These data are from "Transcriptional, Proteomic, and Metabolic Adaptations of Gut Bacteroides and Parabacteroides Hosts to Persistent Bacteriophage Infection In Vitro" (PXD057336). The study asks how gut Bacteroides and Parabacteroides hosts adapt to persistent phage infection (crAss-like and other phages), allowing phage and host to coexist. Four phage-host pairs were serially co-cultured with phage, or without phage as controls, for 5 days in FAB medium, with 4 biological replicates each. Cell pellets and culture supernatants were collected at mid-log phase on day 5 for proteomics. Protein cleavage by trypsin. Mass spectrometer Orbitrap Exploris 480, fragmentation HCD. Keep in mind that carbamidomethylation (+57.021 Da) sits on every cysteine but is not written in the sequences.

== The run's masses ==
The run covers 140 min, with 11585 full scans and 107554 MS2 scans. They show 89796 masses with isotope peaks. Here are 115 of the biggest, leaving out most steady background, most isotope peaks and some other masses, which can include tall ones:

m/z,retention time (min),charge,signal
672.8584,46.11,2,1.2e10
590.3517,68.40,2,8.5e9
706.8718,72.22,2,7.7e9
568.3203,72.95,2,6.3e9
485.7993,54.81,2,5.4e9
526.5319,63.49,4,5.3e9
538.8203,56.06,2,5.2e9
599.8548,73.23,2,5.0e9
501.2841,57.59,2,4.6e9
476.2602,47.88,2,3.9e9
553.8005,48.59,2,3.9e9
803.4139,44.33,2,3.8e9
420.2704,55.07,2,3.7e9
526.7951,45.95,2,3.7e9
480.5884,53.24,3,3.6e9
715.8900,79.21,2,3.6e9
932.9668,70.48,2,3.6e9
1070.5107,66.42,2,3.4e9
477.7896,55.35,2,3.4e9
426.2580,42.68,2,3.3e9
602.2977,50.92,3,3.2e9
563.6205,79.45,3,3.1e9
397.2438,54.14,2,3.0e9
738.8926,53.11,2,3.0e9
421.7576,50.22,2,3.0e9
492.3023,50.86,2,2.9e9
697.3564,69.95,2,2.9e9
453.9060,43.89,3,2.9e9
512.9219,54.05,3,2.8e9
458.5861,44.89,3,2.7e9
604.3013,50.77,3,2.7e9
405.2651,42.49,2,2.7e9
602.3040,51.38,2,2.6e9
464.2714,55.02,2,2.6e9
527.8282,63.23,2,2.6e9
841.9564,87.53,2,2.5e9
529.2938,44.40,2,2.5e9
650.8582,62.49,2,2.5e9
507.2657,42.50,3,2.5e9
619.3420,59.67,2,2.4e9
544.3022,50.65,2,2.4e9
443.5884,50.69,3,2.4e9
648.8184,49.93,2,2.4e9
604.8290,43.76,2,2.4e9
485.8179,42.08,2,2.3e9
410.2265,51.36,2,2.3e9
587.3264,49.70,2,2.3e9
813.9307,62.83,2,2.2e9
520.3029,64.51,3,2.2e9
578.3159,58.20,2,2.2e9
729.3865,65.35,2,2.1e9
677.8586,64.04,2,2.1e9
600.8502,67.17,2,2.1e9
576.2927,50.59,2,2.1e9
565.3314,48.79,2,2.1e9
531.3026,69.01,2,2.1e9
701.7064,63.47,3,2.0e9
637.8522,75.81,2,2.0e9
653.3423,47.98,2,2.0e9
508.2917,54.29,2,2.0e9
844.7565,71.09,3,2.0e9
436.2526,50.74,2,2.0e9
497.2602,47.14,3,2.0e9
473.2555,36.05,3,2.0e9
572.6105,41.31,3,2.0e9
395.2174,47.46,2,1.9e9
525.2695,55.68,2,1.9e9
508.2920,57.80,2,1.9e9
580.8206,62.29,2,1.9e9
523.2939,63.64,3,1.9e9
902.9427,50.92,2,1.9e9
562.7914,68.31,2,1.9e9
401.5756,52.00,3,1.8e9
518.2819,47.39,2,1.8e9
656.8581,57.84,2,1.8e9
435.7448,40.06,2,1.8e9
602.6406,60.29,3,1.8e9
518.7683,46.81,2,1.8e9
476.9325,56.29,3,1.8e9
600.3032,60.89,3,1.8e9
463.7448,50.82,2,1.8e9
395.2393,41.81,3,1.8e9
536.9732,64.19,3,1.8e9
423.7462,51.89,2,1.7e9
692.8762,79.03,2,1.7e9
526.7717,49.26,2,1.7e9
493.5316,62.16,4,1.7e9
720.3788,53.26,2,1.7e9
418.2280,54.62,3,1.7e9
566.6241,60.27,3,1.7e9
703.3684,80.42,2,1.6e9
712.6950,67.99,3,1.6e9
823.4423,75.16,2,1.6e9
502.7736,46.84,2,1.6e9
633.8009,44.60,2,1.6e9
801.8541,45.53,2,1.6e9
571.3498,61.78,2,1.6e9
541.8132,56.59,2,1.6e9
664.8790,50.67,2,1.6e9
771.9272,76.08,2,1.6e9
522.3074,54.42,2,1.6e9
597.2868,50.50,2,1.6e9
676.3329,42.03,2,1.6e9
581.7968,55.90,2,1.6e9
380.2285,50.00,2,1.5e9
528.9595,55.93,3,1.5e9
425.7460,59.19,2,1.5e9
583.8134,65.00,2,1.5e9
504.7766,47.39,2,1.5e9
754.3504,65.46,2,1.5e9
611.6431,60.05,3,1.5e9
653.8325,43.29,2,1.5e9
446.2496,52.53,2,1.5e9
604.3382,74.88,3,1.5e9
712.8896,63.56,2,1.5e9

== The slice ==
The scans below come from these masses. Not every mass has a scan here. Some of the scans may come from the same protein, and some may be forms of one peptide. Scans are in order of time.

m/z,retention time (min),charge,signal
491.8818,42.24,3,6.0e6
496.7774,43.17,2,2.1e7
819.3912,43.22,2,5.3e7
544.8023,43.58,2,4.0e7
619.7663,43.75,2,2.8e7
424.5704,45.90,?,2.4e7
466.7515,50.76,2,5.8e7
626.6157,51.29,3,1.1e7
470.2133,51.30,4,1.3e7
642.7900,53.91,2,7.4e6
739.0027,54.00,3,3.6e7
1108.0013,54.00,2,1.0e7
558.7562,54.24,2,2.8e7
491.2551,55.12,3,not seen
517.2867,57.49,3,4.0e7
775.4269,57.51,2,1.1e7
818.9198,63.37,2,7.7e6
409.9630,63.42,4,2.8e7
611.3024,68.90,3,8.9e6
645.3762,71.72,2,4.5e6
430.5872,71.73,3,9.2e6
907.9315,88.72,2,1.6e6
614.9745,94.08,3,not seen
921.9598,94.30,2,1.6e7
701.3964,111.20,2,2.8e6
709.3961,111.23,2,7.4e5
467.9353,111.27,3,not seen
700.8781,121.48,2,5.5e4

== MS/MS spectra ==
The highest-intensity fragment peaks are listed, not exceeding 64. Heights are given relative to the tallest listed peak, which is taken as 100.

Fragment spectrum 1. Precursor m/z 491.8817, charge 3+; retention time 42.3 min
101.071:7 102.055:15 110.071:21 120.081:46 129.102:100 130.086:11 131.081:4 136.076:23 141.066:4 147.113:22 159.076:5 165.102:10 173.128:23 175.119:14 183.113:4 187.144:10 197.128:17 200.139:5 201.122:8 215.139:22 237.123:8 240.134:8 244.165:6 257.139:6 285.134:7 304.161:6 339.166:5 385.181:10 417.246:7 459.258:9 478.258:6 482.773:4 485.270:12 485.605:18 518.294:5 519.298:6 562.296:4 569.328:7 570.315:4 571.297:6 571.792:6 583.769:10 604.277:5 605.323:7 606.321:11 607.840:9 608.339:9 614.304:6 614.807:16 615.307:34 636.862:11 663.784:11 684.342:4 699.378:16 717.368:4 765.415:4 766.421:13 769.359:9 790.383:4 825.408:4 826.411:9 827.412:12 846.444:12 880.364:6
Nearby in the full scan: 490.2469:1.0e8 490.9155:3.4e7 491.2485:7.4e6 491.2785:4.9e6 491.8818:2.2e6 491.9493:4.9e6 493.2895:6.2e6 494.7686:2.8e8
Assigned peaks:
147.113 y1 +K
880.364 y7
583.769 y10(2+) +TGK
663.784 y11(2+) +C
129.102 y1-H2O
130.086 y1-NH3
102.055 immonium E
120.081 immonium F
Assignment: FCTGKDTSDWEK, 90%

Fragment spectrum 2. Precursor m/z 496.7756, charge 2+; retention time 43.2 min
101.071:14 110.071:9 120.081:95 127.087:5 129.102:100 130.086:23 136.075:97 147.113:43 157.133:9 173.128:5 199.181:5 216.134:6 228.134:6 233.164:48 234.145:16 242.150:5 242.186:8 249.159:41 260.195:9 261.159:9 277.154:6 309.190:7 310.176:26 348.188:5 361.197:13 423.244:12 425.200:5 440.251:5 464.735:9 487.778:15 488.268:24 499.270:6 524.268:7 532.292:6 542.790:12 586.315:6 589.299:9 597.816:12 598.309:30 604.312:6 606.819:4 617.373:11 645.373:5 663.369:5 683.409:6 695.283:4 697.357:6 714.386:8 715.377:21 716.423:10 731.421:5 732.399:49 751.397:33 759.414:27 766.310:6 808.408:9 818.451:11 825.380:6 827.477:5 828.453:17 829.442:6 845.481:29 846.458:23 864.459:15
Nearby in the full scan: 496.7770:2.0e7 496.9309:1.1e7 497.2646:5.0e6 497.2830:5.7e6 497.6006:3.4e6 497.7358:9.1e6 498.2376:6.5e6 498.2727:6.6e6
Assigned peaks:
147.113 y1 +K
234.145 y2 +S
348.188 y3 +N
617.373 y5 +RL
309.190 y5(2+)
732.399 y6 +D
845.481 y7 +L
423.244 y7(2+)
261.159 b2 +FL
532.292 b4 +DR
645.373 b5 +L
759.414 b6 +N
129.102 y1-H2O
130.086 y1-NH3
216.134 y2-H2O
714.386 y6-H2O
715.377 y6-NH3
827.477 y7-H2O
828.453 y7-NH3
233.164 a2
731.421 a6
487.778 prec-H2O(2+)
488.268 prec-NH3(2+)
228.134 internal-LN
120.081 immonium F
Assignment: FLDRLNSK, 90%
Probably co-isolated: LKNIVDYK [z=2] - b2 242.186, y2 310.176, y3 425.200, y4 524.268, b6 683.409, y6 751.397

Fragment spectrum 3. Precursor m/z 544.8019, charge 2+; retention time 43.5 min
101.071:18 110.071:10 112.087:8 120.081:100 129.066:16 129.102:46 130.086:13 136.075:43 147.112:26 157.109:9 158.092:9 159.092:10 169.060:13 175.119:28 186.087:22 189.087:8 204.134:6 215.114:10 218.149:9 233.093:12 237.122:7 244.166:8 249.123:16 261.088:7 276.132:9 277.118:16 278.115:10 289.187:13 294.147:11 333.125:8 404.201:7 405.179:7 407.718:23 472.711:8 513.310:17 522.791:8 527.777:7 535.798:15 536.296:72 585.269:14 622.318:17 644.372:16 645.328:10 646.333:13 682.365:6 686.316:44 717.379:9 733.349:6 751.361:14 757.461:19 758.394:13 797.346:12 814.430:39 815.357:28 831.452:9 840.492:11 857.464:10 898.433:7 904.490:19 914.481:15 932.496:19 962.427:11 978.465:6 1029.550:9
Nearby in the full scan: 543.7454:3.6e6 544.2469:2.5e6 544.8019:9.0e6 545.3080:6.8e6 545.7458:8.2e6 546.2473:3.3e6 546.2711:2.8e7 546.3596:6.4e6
Assigned peaks:
175.119 y1 +R
831.452 y7
932.496 y8 +T
758.394 b6
857.464 b7 +V
914.481 b8 +G
157.109 y1-H2O
158.092 y1-NH3
215.114 y2-NH3
814.430 y7-NH3
407.718 y7-NH3(2+)
535.798 prec-H2O(2+)
112.087 immonium R-NH3
Assignment: RTLCNLVGR, 99%
Probably co-isolated: GAFETYQM[+15.9949]K [z=2] - b2 129.066, y1 147.112, b3 276.132, y2 294.147, b4 405.179, y4 585.269, y5 686.316, b7 797.346, y6 815.357, y7 962.427

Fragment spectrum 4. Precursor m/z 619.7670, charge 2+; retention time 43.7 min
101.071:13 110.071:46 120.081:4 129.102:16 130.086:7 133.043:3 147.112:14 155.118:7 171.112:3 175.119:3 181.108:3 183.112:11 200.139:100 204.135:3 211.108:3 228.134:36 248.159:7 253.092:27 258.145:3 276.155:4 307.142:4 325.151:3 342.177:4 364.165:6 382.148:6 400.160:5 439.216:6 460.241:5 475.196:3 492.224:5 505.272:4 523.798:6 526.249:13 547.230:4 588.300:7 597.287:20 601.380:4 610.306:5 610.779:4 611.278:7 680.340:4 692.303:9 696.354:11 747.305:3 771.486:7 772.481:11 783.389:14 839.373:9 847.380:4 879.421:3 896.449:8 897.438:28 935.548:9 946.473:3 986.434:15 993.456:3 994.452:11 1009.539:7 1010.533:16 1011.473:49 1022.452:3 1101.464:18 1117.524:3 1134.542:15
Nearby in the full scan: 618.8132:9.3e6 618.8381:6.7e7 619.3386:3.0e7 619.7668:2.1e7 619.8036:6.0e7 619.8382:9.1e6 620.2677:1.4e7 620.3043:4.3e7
Assigned peaks:
147.112 y1 +K
307.142 y2 +C
364.165 y3 +G
492.224 y4 +Q
692.303 y6 +AE
839.373 y7 +F
986.434 y8 +F
1101.464 y9 +D
253.092 b2 +HD
400.160 b3 +F
547.230 b4 +F
747.305 b6 +AE
129.102 y1-H2O
130.086 y1-NH3
475.196 y4-NH3
382.148 b3-H2O
101.071 immonium Q
110.071 immonium H
120.081 immonium F
133.043 immonium C(cam)
Assignment: HDFFAEQGCK, 99%
Probably co-isolated: NLNNSVASYEK [z=2] - b2 228.134, y2 276.155, b3 342.177, y3 439.216, y4 526.249, y5 597.287, y6 696.354, y7 783.389, y9 1011.473

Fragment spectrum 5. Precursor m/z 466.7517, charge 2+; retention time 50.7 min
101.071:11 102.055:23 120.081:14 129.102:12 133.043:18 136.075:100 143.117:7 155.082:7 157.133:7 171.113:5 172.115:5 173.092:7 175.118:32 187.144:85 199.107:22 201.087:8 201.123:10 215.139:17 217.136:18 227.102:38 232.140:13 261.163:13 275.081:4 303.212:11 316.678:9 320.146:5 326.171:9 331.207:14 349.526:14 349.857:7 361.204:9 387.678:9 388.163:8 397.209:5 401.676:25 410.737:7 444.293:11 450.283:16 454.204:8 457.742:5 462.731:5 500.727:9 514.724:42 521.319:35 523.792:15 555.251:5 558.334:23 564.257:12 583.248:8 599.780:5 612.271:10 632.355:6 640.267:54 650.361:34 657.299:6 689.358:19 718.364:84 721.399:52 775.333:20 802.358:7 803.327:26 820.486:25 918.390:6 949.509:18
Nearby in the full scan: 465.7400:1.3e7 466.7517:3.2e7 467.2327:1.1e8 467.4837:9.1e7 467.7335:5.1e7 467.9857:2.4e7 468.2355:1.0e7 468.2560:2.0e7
Assigned peaks:
175.118 y1 +R
232.140 y2 +G
331.207 y3 +V
444.293 y4 +L
558.334 y5 +N
718.364 y6 +C
215.139 b2 +TL
187.144 a2
457.742 prec-H2O(2+)
388.163 internal-LCN
133.043 immonium C(cam)
Assignment: TLCNLVGR, 99%
Probably co-isolated: QADREGYPEVAEAFKR [z=4] - y2 303.212, y3 450.283, y4 521.319, y5 650.361, y6 721.399, y8 949.509

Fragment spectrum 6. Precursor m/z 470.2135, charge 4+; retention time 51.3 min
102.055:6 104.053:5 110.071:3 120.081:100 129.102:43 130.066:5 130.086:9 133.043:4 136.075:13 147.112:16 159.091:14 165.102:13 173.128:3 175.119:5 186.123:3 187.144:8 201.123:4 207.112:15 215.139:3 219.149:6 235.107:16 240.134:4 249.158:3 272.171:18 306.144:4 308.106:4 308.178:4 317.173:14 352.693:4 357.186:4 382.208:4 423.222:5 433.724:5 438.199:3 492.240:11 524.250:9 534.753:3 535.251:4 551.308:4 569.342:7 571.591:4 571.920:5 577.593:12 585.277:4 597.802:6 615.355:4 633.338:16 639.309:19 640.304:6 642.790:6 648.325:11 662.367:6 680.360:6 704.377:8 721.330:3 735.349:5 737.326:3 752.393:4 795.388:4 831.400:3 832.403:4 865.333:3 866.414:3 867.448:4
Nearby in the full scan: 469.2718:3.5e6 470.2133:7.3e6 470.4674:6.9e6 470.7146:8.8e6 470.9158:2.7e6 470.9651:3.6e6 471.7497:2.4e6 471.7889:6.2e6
Assigned peaks:
147.112 y1 +K
423.222 y3 +FE
680.360 y5 +EK
433.724 y6(2+) +W
534.753 y8(2+) +SD
585.277 y9(2+) +T
642.790 y10(2+) +D
735.349 y12(2+) +GK
524.250 y13(3+) +T
577.593 y14(3+) +C
308.106 b2 +FC
129.102 y1-H2O
130.086 y1-NH3
130.066 y2-NH3(2+)
102.055 immonium E
120.081 immonium F
133.043 immonium C(cam)
159.091 immonium W
535.251 y8(2+) iso1
Assignment: FCTGKDTSDWEKFEK, 99%

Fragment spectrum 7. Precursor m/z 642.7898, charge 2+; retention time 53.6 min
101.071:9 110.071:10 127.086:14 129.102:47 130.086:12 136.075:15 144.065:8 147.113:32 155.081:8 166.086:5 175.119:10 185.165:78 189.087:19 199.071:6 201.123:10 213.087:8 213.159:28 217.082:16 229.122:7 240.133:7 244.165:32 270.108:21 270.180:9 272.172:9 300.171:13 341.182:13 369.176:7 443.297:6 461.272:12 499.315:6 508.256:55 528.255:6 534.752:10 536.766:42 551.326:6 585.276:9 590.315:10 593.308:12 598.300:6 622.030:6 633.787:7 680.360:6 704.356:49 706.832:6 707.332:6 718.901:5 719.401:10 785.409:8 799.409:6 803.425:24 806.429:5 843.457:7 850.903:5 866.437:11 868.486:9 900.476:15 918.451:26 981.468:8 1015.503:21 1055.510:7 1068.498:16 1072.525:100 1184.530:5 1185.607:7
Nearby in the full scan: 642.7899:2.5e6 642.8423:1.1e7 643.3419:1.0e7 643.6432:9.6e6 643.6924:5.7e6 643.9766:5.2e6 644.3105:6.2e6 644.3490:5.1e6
Relative to scan 6, this peptide measures about 593.26 Da lighter. The peaks in common include scan 6's y1, y5, y8(2+) and y9(2+).
Assigned peaks:
147.113 y1 +K
680.360 y5
866.437 y6 +W
981.468 y7 +D
1068.498 y8 +S
534.752 y8(2+)
585.276 y9(2+) +T
217.082 b2 +DT
129.102 y1-H2O
130.086 y1-NH3
199.071 b2-H2O
189.087 a2
633.787 prec-H2O(2+)
Assignment: DTSDWEKFEK, 99%
Probably co-isolated: VLGPDVNESNLK [z=2] - b2 213.159, b3 270.180, y4 461.272, y5 590.315, y6 704.356, y7 803.425, y8 918.451, y9 1015.503, y10 1072.525, y11 1185.607

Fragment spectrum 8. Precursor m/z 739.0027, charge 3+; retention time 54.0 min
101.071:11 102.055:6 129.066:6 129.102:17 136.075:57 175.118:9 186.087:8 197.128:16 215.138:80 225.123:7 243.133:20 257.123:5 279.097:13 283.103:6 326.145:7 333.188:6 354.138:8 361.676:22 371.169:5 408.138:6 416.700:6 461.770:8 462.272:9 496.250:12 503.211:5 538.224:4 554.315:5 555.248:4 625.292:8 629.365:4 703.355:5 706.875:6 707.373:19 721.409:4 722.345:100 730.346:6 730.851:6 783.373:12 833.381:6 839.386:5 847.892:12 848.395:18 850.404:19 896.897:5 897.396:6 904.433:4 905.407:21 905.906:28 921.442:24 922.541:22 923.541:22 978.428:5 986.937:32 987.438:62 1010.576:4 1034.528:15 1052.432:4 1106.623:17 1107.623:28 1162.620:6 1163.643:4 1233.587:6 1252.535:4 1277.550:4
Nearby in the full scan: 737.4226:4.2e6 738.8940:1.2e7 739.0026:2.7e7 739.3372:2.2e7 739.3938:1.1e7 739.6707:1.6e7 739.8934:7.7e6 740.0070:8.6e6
Assigned peaks:
175.118 y1 +R
333.188 y3 +SA
496.250 y4 +Y
625.292 y5 +E
722.345 y6 +P
361.676 y6(2+)
850.404 y7 +Q
921.442 y8 +A
1034.528 y9 +L
1162.620 y10 +K
703.355 y12(2+) +NE
783.373 y13(2+) +C
847.892 y14(2+) +E
905.407 y15(2+) +D
986.937 y16(2+) +Y
243.133 b2 +EI
833.381 y7-NH3
416.700 y7-H2O(2+)
839.386 y14-NH3(2+)
896.897 y15-NH3(2+)
978.428 y16-NH3(2+)
225.123 b2-H2O
503.211 b4-H2O
102.055 a1
215.138 a2
279.097 internal-YD
408.138 internal-YDE
101.071 immonium Q
136.075 immonium Y
848.395 y14(2+) iso1
897.396 y15-NH3(2+) iso1
905.906 y15(2+) iso1
987.438 y16(2+) iso1
Assignment: EIYDECNEKLAQPEYSAR, 99%
Probably co-isolated: GGAANPSPPVGPALGSK [z=2] - b3 186.087, b4 257.123, b5 371.169, b7 555.248, y12 1106.623

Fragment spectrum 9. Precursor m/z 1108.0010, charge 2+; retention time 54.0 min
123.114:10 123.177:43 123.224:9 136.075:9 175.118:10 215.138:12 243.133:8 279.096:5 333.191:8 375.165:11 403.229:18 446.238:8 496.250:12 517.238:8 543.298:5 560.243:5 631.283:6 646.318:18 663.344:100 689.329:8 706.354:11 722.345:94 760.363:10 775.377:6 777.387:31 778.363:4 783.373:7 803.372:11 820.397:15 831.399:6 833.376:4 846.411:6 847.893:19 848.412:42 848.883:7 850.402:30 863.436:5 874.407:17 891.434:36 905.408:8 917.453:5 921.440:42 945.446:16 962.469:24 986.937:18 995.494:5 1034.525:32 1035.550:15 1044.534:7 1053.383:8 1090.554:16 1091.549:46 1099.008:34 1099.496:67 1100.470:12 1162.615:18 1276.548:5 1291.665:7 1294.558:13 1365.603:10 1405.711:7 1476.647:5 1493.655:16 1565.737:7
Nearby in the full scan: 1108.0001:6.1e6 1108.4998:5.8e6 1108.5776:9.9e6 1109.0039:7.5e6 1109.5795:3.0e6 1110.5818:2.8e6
The same neutral mass as scan 8, in a different charge state and at about the same time. Recurring here: that scan's y7, y8, y9, y10, y13(2+), y14(2+), y15(2+) and y16(2+).
Assigned peaks:
175.118 y1 +R
333.191 y3 +SA
496.250 y4 +Y
722.345 y6 +PE
850.402 y7 +Q
921.440 y8 +A
1034.525 y9 +L
1162.615 y10 +K
1291.665 y11 +E
1405.711 y12 +N
1565.737 y13 +C
783.373 y13(2+)
847.893 y14(2+) +E
905.408 y15(2+) +D
986.937 y16(2+) +Y
243.133 b2 +EI
1053.383 b8
1294.558 b10 +KL
1365.603 b11 +A
1493.655 b12 +Q
833.376 y7-NH3
1276.548 b10-H2O
215.138 a2
1099.496 prec-NH3(2+)
279.096 internal-YD
136.075 immonium Y
Assignment: EIYDECNEKLAQPEYSAR, 99%

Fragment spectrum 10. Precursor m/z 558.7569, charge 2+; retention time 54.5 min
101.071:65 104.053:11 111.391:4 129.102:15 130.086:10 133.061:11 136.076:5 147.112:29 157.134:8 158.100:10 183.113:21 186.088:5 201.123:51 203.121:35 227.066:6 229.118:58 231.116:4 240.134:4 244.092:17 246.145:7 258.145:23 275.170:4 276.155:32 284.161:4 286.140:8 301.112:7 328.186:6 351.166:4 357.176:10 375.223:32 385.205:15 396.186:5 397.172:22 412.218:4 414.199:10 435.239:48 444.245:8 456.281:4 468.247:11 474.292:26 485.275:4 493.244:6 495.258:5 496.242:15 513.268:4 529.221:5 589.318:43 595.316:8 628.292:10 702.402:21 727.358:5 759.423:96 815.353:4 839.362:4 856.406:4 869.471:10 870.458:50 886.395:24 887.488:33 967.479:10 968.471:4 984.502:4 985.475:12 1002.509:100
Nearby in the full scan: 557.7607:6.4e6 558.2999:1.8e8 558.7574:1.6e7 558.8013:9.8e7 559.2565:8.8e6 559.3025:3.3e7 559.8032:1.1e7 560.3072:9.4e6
Assigned peaks:
147.112 y1 +K
815.353 y6
886.395 y7 +A
985.475 y8 +V
493.244 y8(2+)
231.116 b2 +MV
129.102 y1-H2O
130.086 y1-NH3
203.121 a2
101.071 immonium Q
104.053 immonium M
136.076 immonium Y
Assignment: MVADDYQFK, 90%
Probably co-isolated: IDQGIDVVEK [z=2] - b2 229.118, y2 276.155, b3 357.176, y3 375.223, b4 414.199, y4 474.292, y5 589.318, y6 702.402, y7 759.423, y8 887.488, y9 1002.509

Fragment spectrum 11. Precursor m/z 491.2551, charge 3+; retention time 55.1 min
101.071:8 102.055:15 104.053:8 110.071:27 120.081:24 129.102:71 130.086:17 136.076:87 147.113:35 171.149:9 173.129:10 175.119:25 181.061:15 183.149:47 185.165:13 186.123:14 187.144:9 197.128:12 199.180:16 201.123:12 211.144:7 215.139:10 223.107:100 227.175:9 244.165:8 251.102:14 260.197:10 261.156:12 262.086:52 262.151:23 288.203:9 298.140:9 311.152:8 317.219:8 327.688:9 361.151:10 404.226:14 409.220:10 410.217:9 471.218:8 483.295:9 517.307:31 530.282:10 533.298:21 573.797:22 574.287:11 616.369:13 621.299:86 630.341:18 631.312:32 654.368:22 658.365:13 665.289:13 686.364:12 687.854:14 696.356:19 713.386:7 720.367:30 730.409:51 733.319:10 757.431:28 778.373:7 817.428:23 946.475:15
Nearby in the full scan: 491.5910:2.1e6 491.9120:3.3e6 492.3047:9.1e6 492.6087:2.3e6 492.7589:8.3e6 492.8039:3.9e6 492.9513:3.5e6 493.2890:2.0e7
Assigned peaks:
175.119 y1 +R
404.226 y3 +QT
517.307 y4 +I
654.368 y5 +H
327.688 y5(2+)
817.428 y6 +Y
409.220 y6(2+)
946.475 y7 +E
530.282 y8(2+) +L
573.797 y9(2+) +S
631.312 y10(2+) +D
687.854 y11(2+) +I
211.144 b2 +PI
183.149 a2
101.071 immonium Q
102.055 immonium E
110.071 immonium H
136.076 immonium Y
Assignment: PIDSLEYHIQTR, 99%

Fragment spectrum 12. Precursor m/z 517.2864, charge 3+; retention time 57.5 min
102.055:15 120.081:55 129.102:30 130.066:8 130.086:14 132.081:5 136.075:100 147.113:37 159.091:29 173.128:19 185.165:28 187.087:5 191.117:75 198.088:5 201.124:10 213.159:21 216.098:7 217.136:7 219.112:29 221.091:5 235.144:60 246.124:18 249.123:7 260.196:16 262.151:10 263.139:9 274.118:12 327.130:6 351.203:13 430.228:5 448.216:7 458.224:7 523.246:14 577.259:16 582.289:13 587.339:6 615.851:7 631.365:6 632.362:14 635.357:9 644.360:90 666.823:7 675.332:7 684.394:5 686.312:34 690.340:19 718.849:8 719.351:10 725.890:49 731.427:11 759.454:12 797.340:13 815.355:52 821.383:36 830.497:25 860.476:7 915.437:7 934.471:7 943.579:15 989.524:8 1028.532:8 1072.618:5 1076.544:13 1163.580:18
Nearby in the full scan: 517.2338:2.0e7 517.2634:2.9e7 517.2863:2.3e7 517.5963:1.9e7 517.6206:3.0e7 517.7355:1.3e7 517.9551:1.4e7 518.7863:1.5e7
Assigned peaks:
147.113 y1 +K
260.196 y2 +L
631.365 y5 +EEI
759.454 y6 +K
830.497 y7 +A
943.579 y8 +L
1072.618 y9 +E
587.339 y10(2+) +T
615.851 y11(2+) +G
644.360 y12(2+) +G
725.890 y13(2+) +Y
263.139 b2 +VY
129.102 y1-H2O
130.086 y1-NH3
635.357 y12-H2O(2+)
235.144 a2
198.088 internal-GGT-H2O
216.098 internal-GGT
458.224 internal-AKEE
102.055 immonium E
136.075 immonium Y
Assignment: VYGGTELAKEEILK, 99%
Probably co-isolated: VLMLEADSR [z=2] - b2 213.159, y2 262.151, y4 448.216, y5 577.259, y6 690.340, y7 821.383, y8 934.471

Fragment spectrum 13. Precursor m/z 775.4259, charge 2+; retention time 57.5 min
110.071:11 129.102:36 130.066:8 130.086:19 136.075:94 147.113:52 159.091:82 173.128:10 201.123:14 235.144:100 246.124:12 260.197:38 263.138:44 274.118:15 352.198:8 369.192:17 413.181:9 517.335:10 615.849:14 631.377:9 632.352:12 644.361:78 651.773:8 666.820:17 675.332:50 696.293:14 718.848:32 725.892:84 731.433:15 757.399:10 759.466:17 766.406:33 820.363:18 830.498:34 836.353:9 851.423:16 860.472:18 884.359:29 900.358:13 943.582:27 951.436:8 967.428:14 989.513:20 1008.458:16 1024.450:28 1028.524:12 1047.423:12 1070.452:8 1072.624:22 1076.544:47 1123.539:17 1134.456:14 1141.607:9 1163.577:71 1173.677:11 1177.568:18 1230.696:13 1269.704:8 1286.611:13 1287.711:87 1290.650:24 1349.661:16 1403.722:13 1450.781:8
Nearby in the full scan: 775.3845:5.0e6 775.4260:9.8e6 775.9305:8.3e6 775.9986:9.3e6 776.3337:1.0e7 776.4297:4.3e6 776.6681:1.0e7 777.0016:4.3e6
The same neutral mass as scan 12, at another charge and at about the same time. The peaks in common include scan 12's y2, y6, y7, y8, y9, y11(2+), y12(2+) and y13(2+).
Assigned peaks:
147.113 y1 +K
260.197 y2 +L
759.466 y6
830.498 y7 +A
943.582 y8 +L
1072.624 y9 +E
1173.677 y10 +T
1230.696 y11 +G
615.849 y11(2+)
1287.711 y12 +G
644.361 y12(2+)
1450.781 y13 +Y
725.892 y13(2+)
263.138 b2 +VY
1177.568 b11
1290.650 b12 +I
129.102 y1-H2O
130.086 y1-NH3
1269.704 y12-H2O
235.144 a2
136.075 immonium Y
Assignment: VYGGTELAKEEILK, 99%
Probably co-isolated: LSWSSEEVDEKLK [z=2] - b2 201.123, y4 517.335, y6 731.433, y7 860.472, y8 989.513, y9 1076.544, y10 1163.577, y11 1349.661

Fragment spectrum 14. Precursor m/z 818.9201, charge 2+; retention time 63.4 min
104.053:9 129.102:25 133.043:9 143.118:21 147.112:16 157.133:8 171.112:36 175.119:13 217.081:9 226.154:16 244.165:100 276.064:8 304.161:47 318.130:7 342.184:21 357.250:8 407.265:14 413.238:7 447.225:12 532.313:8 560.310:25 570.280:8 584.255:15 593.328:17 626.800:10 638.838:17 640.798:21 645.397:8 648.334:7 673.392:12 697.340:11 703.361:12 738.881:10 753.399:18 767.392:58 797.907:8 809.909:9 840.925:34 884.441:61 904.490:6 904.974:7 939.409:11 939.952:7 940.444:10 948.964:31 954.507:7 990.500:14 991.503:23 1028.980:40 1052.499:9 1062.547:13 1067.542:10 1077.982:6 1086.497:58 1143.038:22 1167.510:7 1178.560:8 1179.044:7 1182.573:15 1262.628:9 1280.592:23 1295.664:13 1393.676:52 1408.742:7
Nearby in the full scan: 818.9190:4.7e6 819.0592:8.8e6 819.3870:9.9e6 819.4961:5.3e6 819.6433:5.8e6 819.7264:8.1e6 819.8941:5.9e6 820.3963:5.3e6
Assigned peaks:
147.112 y1 +K
244.165 y2 +P
357.250 y3 +I
904.490 y7
1067.542 y8 +Y
1182.573 y9 +D
1295.664 y10 +I
648.334 y10(2+)
1408.742 y11 +I
753.399 y12(2+) +P
342.184 b3 +MPI
1167.510 b9
584.255 b9(2+)
1280.592 b10 +L
640.798 b10(2+)
1393.676 b11 +I
697.340 b11(2+)
129.102 y1-H2O
226.154 y2-H2O
809.909 prec-H2O(2+)
104.053 immonium M
133.043 immonium C(cam)
Assignment: MPIIDYHCHLIPK, 99%

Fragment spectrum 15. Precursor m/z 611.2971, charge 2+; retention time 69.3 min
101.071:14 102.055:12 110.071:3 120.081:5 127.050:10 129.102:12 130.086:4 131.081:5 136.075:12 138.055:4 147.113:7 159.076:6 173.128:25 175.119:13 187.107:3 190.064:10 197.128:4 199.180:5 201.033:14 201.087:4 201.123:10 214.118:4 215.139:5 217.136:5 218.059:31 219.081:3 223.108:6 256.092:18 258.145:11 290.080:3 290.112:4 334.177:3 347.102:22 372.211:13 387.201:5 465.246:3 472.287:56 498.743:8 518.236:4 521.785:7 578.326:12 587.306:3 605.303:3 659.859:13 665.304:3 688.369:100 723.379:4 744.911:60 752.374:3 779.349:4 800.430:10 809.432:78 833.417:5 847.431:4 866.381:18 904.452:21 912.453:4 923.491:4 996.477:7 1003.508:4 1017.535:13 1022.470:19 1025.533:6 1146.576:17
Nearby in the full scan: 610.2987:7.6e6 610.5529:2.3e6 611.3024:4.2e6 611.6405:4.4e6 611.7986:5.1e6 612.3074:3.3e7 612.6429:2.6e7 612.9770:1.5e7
Assigned peaks:
175.119 y1 +R
605.303 y5
833.417 y7 +EV
1003.508 y9 +AV
219.081 b2 +AM[+15.9949]
290.112 b3 +A
518.236 b5 +VE
102.055 immonium E
120.081 immonium F
Assignment: AM[+15.9949]AVEVPADFR, 90%

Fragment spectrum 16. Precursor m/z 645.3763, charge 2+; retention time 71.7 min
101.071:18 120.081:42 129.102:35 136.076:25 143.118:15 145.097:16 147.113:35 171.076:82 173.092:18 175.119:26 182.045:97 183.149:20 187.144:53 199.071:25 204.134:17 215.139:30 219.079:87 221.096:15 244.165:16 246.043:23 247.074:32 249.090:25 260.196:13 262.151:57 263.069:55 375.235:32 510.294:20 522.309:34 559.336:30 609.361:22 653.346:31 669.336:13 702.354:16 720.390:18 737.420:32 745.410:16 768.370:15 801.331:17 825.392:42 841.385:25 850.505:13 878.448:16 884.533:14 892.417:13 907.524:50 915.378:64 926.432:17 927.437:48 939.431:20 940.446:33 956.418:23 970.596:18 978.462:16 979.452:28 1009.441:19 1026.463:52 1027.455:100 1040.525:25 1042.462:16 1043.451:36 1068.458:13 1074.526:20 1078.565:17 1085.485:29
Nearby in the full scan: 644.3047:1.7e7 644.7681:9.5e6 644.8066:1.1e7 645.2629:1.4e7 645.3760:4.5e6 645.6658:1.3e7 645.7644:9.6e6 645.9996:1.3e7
Assigned peaks:
147.113 y1 +K
244.165 y2 +P
970.596 y9
559.336 y10(2+) +F
173.092 b2 +TA
129.102 y1-H2O
145.097 a2
120.081 immonium F
Assignment: TAFGIDKILSPK, 90%
Probably co-isolated: DM[+15.9949]SNGDMFLSR [z=2] - y1 175.119, y2 262.151, b2 263.069, y3 375.235, y5 653.346, y6 768.370, y7 825.392, y8 939.431, y9 1026.463

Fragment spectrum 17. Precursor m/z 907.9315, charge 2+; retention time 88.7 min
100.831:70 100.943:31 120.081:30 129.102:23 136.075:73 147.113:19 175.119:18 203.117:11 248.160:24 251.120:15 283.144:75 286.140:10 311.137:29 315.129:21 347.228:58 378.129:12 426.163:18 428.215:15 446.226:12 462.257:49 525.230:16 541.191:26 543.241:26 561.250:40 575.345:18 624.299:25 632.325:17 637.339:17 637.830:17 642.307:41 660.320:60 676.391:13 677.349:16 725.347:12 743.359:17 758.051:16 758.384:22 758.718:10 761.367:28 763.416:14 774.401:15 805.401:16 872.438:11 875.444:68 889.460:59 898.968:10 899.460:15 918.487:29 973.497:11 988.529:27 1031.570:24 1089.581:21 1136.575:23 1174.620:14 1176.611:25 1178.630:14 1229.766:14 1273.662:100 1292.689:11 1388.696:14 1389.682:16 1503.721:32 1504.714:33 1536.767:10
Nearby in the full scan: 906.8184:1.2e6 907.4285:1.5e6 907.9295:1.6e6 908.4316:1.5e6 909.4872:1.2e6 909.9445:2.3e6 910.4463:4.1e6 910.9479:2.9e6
Assigned peaks:
147.113 y1 +K
677.349 y6
805.401 y7 +Q
918.487 y8 +L
1031.570 y9 +L
1178.630 y10 +F
1292.689 y11 +N
1536.767 y13 +DE
129.102 y1-H2O
660.320 y6-NH3
637.830 y11-H2O(2+)
251.120 a2
120.081 immonium F
Assignment: FMDENFLLQTETAQK, 98%
Probably co-isolated: YFDDPSTITEEEVLR [z=2] - y1 175.119, b2 311.137, b3 426.163, b4 541.191, y6 774.401, y7 875.444, y8 988.529, y9 1089.581, y10 1176.611, y11 1273.662, y12 1388.696, y13 1503.721

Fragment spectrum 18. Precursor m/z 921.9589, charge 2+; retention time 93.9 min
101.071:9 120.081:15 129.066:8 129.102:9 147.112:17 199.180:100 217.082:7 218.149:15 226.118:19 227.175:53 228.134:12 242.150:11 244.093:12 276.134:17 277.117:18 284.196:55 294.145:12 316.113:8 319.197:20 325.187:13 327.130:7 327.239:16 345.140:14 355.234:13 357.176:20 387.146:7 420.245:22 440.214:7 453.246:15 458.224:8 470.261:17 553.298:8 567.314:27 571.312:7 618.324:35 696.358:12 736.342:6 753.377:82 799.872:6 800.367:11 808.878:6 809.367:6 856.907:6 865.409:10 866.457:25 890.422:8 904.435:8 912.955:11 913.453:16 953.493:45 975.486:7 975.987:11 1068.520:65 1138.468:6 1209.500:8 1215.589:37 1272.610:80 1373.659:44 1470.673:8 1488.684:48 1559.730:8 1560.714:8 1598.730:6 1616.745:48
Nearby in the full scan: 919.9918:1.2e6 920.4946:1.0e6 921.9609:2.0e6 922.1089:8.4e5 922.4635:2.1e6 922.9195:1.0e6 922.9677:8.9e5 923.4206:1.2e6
Assigned peaks:
147.112 y1 +K
218.149 y2 +A
319.197 y3 +T
420.245 y4 +T
567.314 y5 +F
696.358 y6 +E
753.377 y7 +G
866.457 y8 +I
953.493 y9 +S
1068.520 y10 +D
1215.589 y11 +F
1272.610 y12 +G
1373.659 y13 +T
1488.684 y14 +D
1559.730 y15 +A
1616.745 y16 +G
808.878 y16(2+)
865.409 y17(2+) +L
227.175 b2 +LL
284.196 b3 +G
355.234 b4 +A
470.261 b5 +D
571.312 b6 +T
890.422 b9 +GFD
129.102 y1-H2O
1470.673 y14-H2O
1598.730 y16-H2O
799.872 y16-H2O(2+)
800.367 y16-NH3(2+)
856.907 y17-NH3(2+)
553.298 b6-H2O
199.180 a2
327.239 a4
912.955 prec-H2O(2+)
913.453 prec-NH3(2+)
101.071 internal-GA-CO
129.066 internal-GA
217.082 internal-DT
242.150 internal-LGA
244.093 internal-GAD
277.117 internal-EF
345.140 internal-GADT
357.176 internal-LGAD
120.081 immonium F
Assignment: LLGADTGFDSIGEFTTAK, 99%

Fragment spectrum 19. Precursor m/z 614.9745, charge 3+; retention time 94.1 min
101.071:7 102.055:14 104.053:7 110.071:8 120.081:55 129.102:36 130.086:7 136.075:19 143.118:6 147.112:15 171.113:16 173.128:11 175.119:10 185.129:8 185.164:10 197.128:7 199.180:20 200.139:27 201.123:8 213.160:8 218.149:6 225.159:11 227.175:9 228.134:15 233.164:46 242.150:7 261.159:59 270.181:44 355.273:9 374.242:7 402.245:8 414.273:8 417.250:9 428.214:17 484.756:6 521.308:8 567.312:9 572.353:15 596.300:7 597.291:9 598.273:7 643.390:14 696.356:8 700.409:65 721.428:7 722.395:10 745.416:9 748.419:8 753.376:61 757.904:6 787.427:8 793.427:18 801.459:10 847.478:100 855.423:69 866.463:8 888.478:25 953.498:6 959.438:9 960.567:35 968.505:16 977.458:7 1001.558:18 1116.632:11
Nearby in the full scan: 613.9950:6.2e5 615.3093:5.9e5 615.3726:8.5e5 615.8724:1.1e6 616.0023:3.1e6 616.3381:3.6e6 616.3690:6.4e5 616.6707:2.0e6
Same neutral mass as scan 18, at another charge and at about the same time. Recurring here: that scan's b2, y1, y2, y5, y6, y7, y8 and y9.
Assigned peaks:
147.112 y1 +K
218.149 y2 +A
567.312 y5 +FTT
696.356 y6 +E
753.376 y7 +G
866.463 y8 +I
953.498 y9 +S
227.175 b2 +LL
977.458 b10
129.102 y1-H2O
130.086 y1-NH3
200.139 y2-H2O
201.123 y2-NH3
959.438 b10-H2O
199.180 a2
242.150 internal-LGA
102.055 immonium E
120.081 immonium F
Assignment: LLGADTGFDSIGEFTTAK, 90%
Probably co-isolated: IGVIFGAGIGGIR [z=2] - b2 171.113, y1 175.119, b3 270.181, y4 402.245, y6 572.353, y7 643.390, y8 700.409, y9 847.478

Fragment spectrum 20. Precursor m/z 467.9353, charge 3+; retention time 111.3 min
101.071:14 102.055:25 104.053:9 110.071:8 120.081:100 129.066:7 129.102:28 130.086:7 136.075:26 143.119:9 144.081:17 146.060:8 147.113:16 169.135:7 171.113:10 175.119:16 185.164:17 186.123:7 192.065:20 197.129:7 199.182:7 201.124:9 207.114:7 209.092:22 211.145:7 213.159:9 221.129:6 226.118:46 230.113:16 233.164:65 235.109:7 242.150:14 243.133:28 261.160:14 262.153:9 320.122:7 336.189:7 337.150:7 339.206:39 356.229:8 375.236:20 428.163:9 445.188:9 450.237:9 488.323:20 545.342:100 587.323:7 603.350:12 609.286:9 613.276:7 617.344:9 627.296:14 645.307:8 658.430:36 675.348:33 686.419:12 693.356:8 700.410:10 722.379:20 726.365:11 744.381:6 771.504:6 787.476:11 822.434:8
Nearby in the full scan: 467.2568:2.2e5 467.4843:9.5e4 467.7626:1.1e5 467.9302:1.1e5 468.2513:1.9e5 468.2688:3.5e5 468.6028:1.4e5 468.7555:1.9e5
Assigned peaks:
175.119 y1 +R
262.153 y2 +S
375.236 y3 +L
488.323 y4 +L
545.342 y5 +G
658.430 y6 +L
445.188 b4
645.307 b6 +LS
744.381 b7 +V
428.163 b4-NH3
627.296 b6-H2O
726.365 b7-H2O
101.071 a1
104.053 immonium M
Assignment: QMNALSVLGLLSR, 99%

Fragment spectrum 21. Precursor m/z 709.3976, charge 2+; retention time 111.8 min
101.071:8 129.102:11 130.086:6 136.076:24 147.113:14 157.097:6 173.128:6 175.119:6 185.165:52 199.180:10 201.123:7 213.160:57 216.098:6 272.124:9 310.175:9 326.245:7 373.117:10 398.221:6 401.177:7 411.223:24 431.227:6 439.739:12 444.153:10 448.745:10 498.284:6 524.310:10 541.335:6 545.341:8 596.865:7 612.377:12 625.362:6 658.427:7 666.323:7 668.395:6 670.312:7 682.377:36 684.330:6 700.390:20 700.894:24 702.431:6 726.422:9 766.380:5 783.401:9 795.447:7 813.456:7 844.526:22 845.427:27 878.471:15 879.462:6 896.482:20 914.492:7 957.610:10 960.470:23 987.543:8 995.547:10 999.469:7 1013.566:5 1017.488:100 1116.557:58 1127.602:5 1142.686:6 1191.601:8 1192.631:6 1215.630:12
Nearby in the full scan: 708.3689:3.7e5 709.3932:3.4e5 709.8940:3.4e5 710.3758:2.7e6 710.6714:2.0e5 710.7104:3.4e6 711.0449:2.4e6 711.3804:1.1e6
Against scan 20, the neutral mass is about 16.00 Da heavier. Shared peaks include scan 20's y1, y5 and y6.
Assigned peaks:
175.119 y1 +R
545.341 y5
658.427 y6 +L
844.526 y8 +SV
957.610 y9 +L
1142.686 y11 +NA
373.117 b3-NH3
444.153 b4-NH3
101.071 a1
700.390 prec-H2O(2+)
700.894 prec-H2O(2+) iso1
Assignment: QM[+15.9949]NALSVLGLLSR, 90%
Probably co-isolated: IVISQANSTVVGDYGTITYK [z=3] - y1 147.113, b2 213.160, y2 310.175, b3 326.245, y3 411.223, y4 524.310, b5 541.335, y6 682.377, b9 914.492, y8 960.470, b10 1013.566, y9 1017.488, y10 1116.557, y11 1215.630

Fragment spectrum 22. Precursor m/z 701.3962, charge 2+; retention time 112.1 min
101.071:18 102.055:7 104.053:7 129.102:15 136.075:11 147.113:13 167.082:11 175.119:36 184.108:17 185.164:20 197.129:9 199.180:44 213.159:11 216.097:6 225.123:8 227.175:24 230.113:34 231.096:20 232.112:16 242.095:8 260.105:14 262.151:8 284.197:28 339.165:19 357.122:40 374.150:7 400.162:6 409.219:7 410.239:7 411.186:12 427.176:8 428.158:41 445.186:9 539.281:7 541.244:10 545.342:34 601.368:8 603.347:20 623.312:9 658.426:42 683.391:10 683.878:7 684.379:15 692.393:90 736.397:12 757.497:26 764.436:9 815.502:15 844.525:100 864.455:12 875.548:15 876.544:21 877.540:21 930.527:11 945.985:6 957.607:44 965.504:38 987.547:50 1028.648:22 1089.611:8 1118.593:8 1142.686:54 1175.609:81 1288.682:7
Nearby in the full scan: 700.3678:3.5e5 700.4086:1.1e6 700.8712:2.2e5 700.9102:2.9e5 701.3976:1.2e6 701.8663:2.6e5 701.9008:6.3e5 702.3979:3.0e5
The same neutral mass as scan 20, in a different charge state. Shared peaks include scan 20's b4, y1, y2, y5 and y6.
Assigned peaks:
175.119 y1 +R
262.151 y2 +S
545.342 y5 +GLL
658.426 y6 +L
757.497 y7 +V
844.525 y8 +S
957.607 y9 +L
1028.648 y10 +A
1142.686 y11 +N
260.105 b2 +QM
374.150 b3 +N
445.186 b4 +A
242.095 b2-H2O
357.122 b3-NH3
427.176 b4-H2O
428.158 b4-NH3
541.244 b5-NH3
101.071 a1
232.112 a2
692.393 prec-H2O(2+)
185.164 internal-VL-CO
199.180 internal-LL-CO
213.159 internal-VL
227.175 internal-LL
284.197 internal-LGL
104.053 immonium M
Assignment: QMNALSVLGLLSR, 99%

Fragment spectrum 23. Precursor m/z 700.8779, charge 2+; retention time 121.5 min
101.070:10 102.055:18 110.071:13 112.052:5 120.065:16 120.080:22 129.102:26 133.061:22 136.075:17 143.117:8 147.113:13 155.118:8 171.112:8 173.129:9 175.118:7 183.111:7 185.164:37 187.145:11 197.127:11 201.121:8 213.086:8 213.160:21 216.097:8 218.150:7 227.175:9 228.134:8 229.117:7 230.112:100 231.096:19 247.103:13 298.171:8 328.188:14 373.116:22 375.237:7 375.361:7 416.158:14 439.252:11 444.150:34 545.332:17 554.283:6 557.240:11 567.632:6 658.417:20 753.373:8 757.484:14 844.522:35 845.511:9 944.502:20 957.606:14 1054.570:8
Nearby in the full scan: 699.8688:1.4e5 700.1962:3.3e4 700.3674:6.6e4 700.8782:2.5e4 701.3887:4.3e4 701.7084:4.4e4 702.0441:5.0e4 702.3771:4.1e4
Compared with scan 21, this peptide measures about 17.04 Da lighter. Shared peaks include scan 21's y1, y5, y6, y8 and y9.
Assigned peaks:
175.118 y1 +R
375.237 y3 +LS
545.332 y5 +GL
658.417 y6 +L
757.484 y7 +V
844.522 y8 +S
957.606 y9 +L
373.116 b3 +[-17.0265]-QM[+15.9949]N
444.150 b4 +A
557.240 b5 +L
416.158 a4
101.070 immonium Q
Assignment: [-17.0265]-QM[+15.9949]NALSVLGLLSR, 99%

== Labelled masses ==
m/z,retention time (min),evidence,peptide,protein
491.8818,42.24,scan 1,FCTGKDTSDWEK,Uronate isomerase (A0A6N2TV69)
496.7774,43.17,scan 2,FLDRLNSK,Uronate isomerase (A0A6N2TV69)
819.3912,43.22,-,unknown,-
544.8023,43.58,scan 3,RTLCNLVGR,Uronate isomerase (A0A6N2TV69)
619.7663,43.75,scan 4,HDFFAEQGCK,Uronate isomerase (A0A6N2TV69)
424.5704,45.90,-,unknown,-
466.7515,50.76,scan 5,TLCNLVGR,Uronate isomerase (A0A6N2TV69)
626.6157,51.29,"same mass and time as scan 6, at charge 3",FCTGKDTSDWEKFEK,Uronate isomerase (A0A6N2TV69)
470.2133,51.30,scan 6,FCTGKDTSDWEKFEK,Uronate isomerase (A0A6N2TV69)
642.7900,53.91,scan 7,DTSDWEKFEK,Uronate isomerase (A0A6N2TV69)
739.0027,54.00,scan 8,EIYDECNEKLAQPEYSAR,Uronate isomerase (A0A6N2TV69)
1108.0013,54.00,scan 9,EIYDECNEKLAQPEYSAR,Uronate isomerase (A0A6N2TV69)
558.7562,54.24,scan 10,MVADDYQFK,Uronate isomerase (A0A6N2TV69)
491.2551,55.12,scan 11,PIDSLEYHIQTR,Uronate isomerase (A0A6N2TV69)
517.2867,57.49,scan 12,VYGGTELAKEEILK,Uronate isomerase (A0A6N2TV69)
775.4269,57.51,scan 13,VYGGTELAKEEILK,Uronate isomerase (A0A6N2TV69)
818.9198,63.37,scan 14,MPIIDYHCHLIPK,Uronate isomerase (A0A6N2TV69)
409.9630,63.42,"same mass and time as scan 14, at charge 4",MPIIDYHCHLIPK,Uronate isomerase (A0A6N2TV69)
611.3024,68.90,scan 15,AM[+15.9949]AVEVPADFR,Uronate isomerase (A0A6N2TV69)
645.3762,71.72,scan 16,TAFGIDKILSPK,Uronate isomerase (A0A6N2TV69)
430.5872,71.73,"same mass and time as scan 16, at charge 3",TAFGIDKILSPK,Uronate isomerase (A0A6N2TV69)
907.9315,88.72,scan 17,FMDENFLLQTETAQK,Uronate isomerase (A0A6N2TV69)
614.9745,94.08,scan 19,LLGADTGFDSIGEFTTAK,Uronate isomerase (A0A6N2TV69)
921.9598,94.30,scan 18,LLGADTGFDSIGEFTTAK,Uronate isomerase (A0A6N2TV69)
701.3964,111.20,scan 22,QMNALSVLGLLSR,Uronate isomerase (A0A6N2TV69)
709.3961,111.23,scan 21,QM[+15.9949]NALSVLGLLSR,Uronate isomerase (A0A6N2TV69)
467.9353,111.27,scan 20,QMNALSVLGLLSR,Uronate isomerase (A0A6N2TV69)
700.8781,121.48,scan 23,[-17.0265]-QM[+15.9949]NALSVLGLLSR,Uronate isomerase (A0A6N2TV69)

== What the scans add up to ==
- Scans 1, 2, 3, 4, 5, 6, 7, 8, 9, 10, 11, 12, 13, 14, 15, 16, 17, 18, 19, 20, 21, 22 and 23: 17 peptides of Uronate isomerase (uxaC_2, A0A6N2TV69, Bacteroides intestinalis). These scans cover residues 4-18, 27-48, 74-88, 111-122, 126-143, 160-171, 188-198, 226-235, 261-274, 311-328, 333-340, 393-405 and 427-435 of its 468 residues.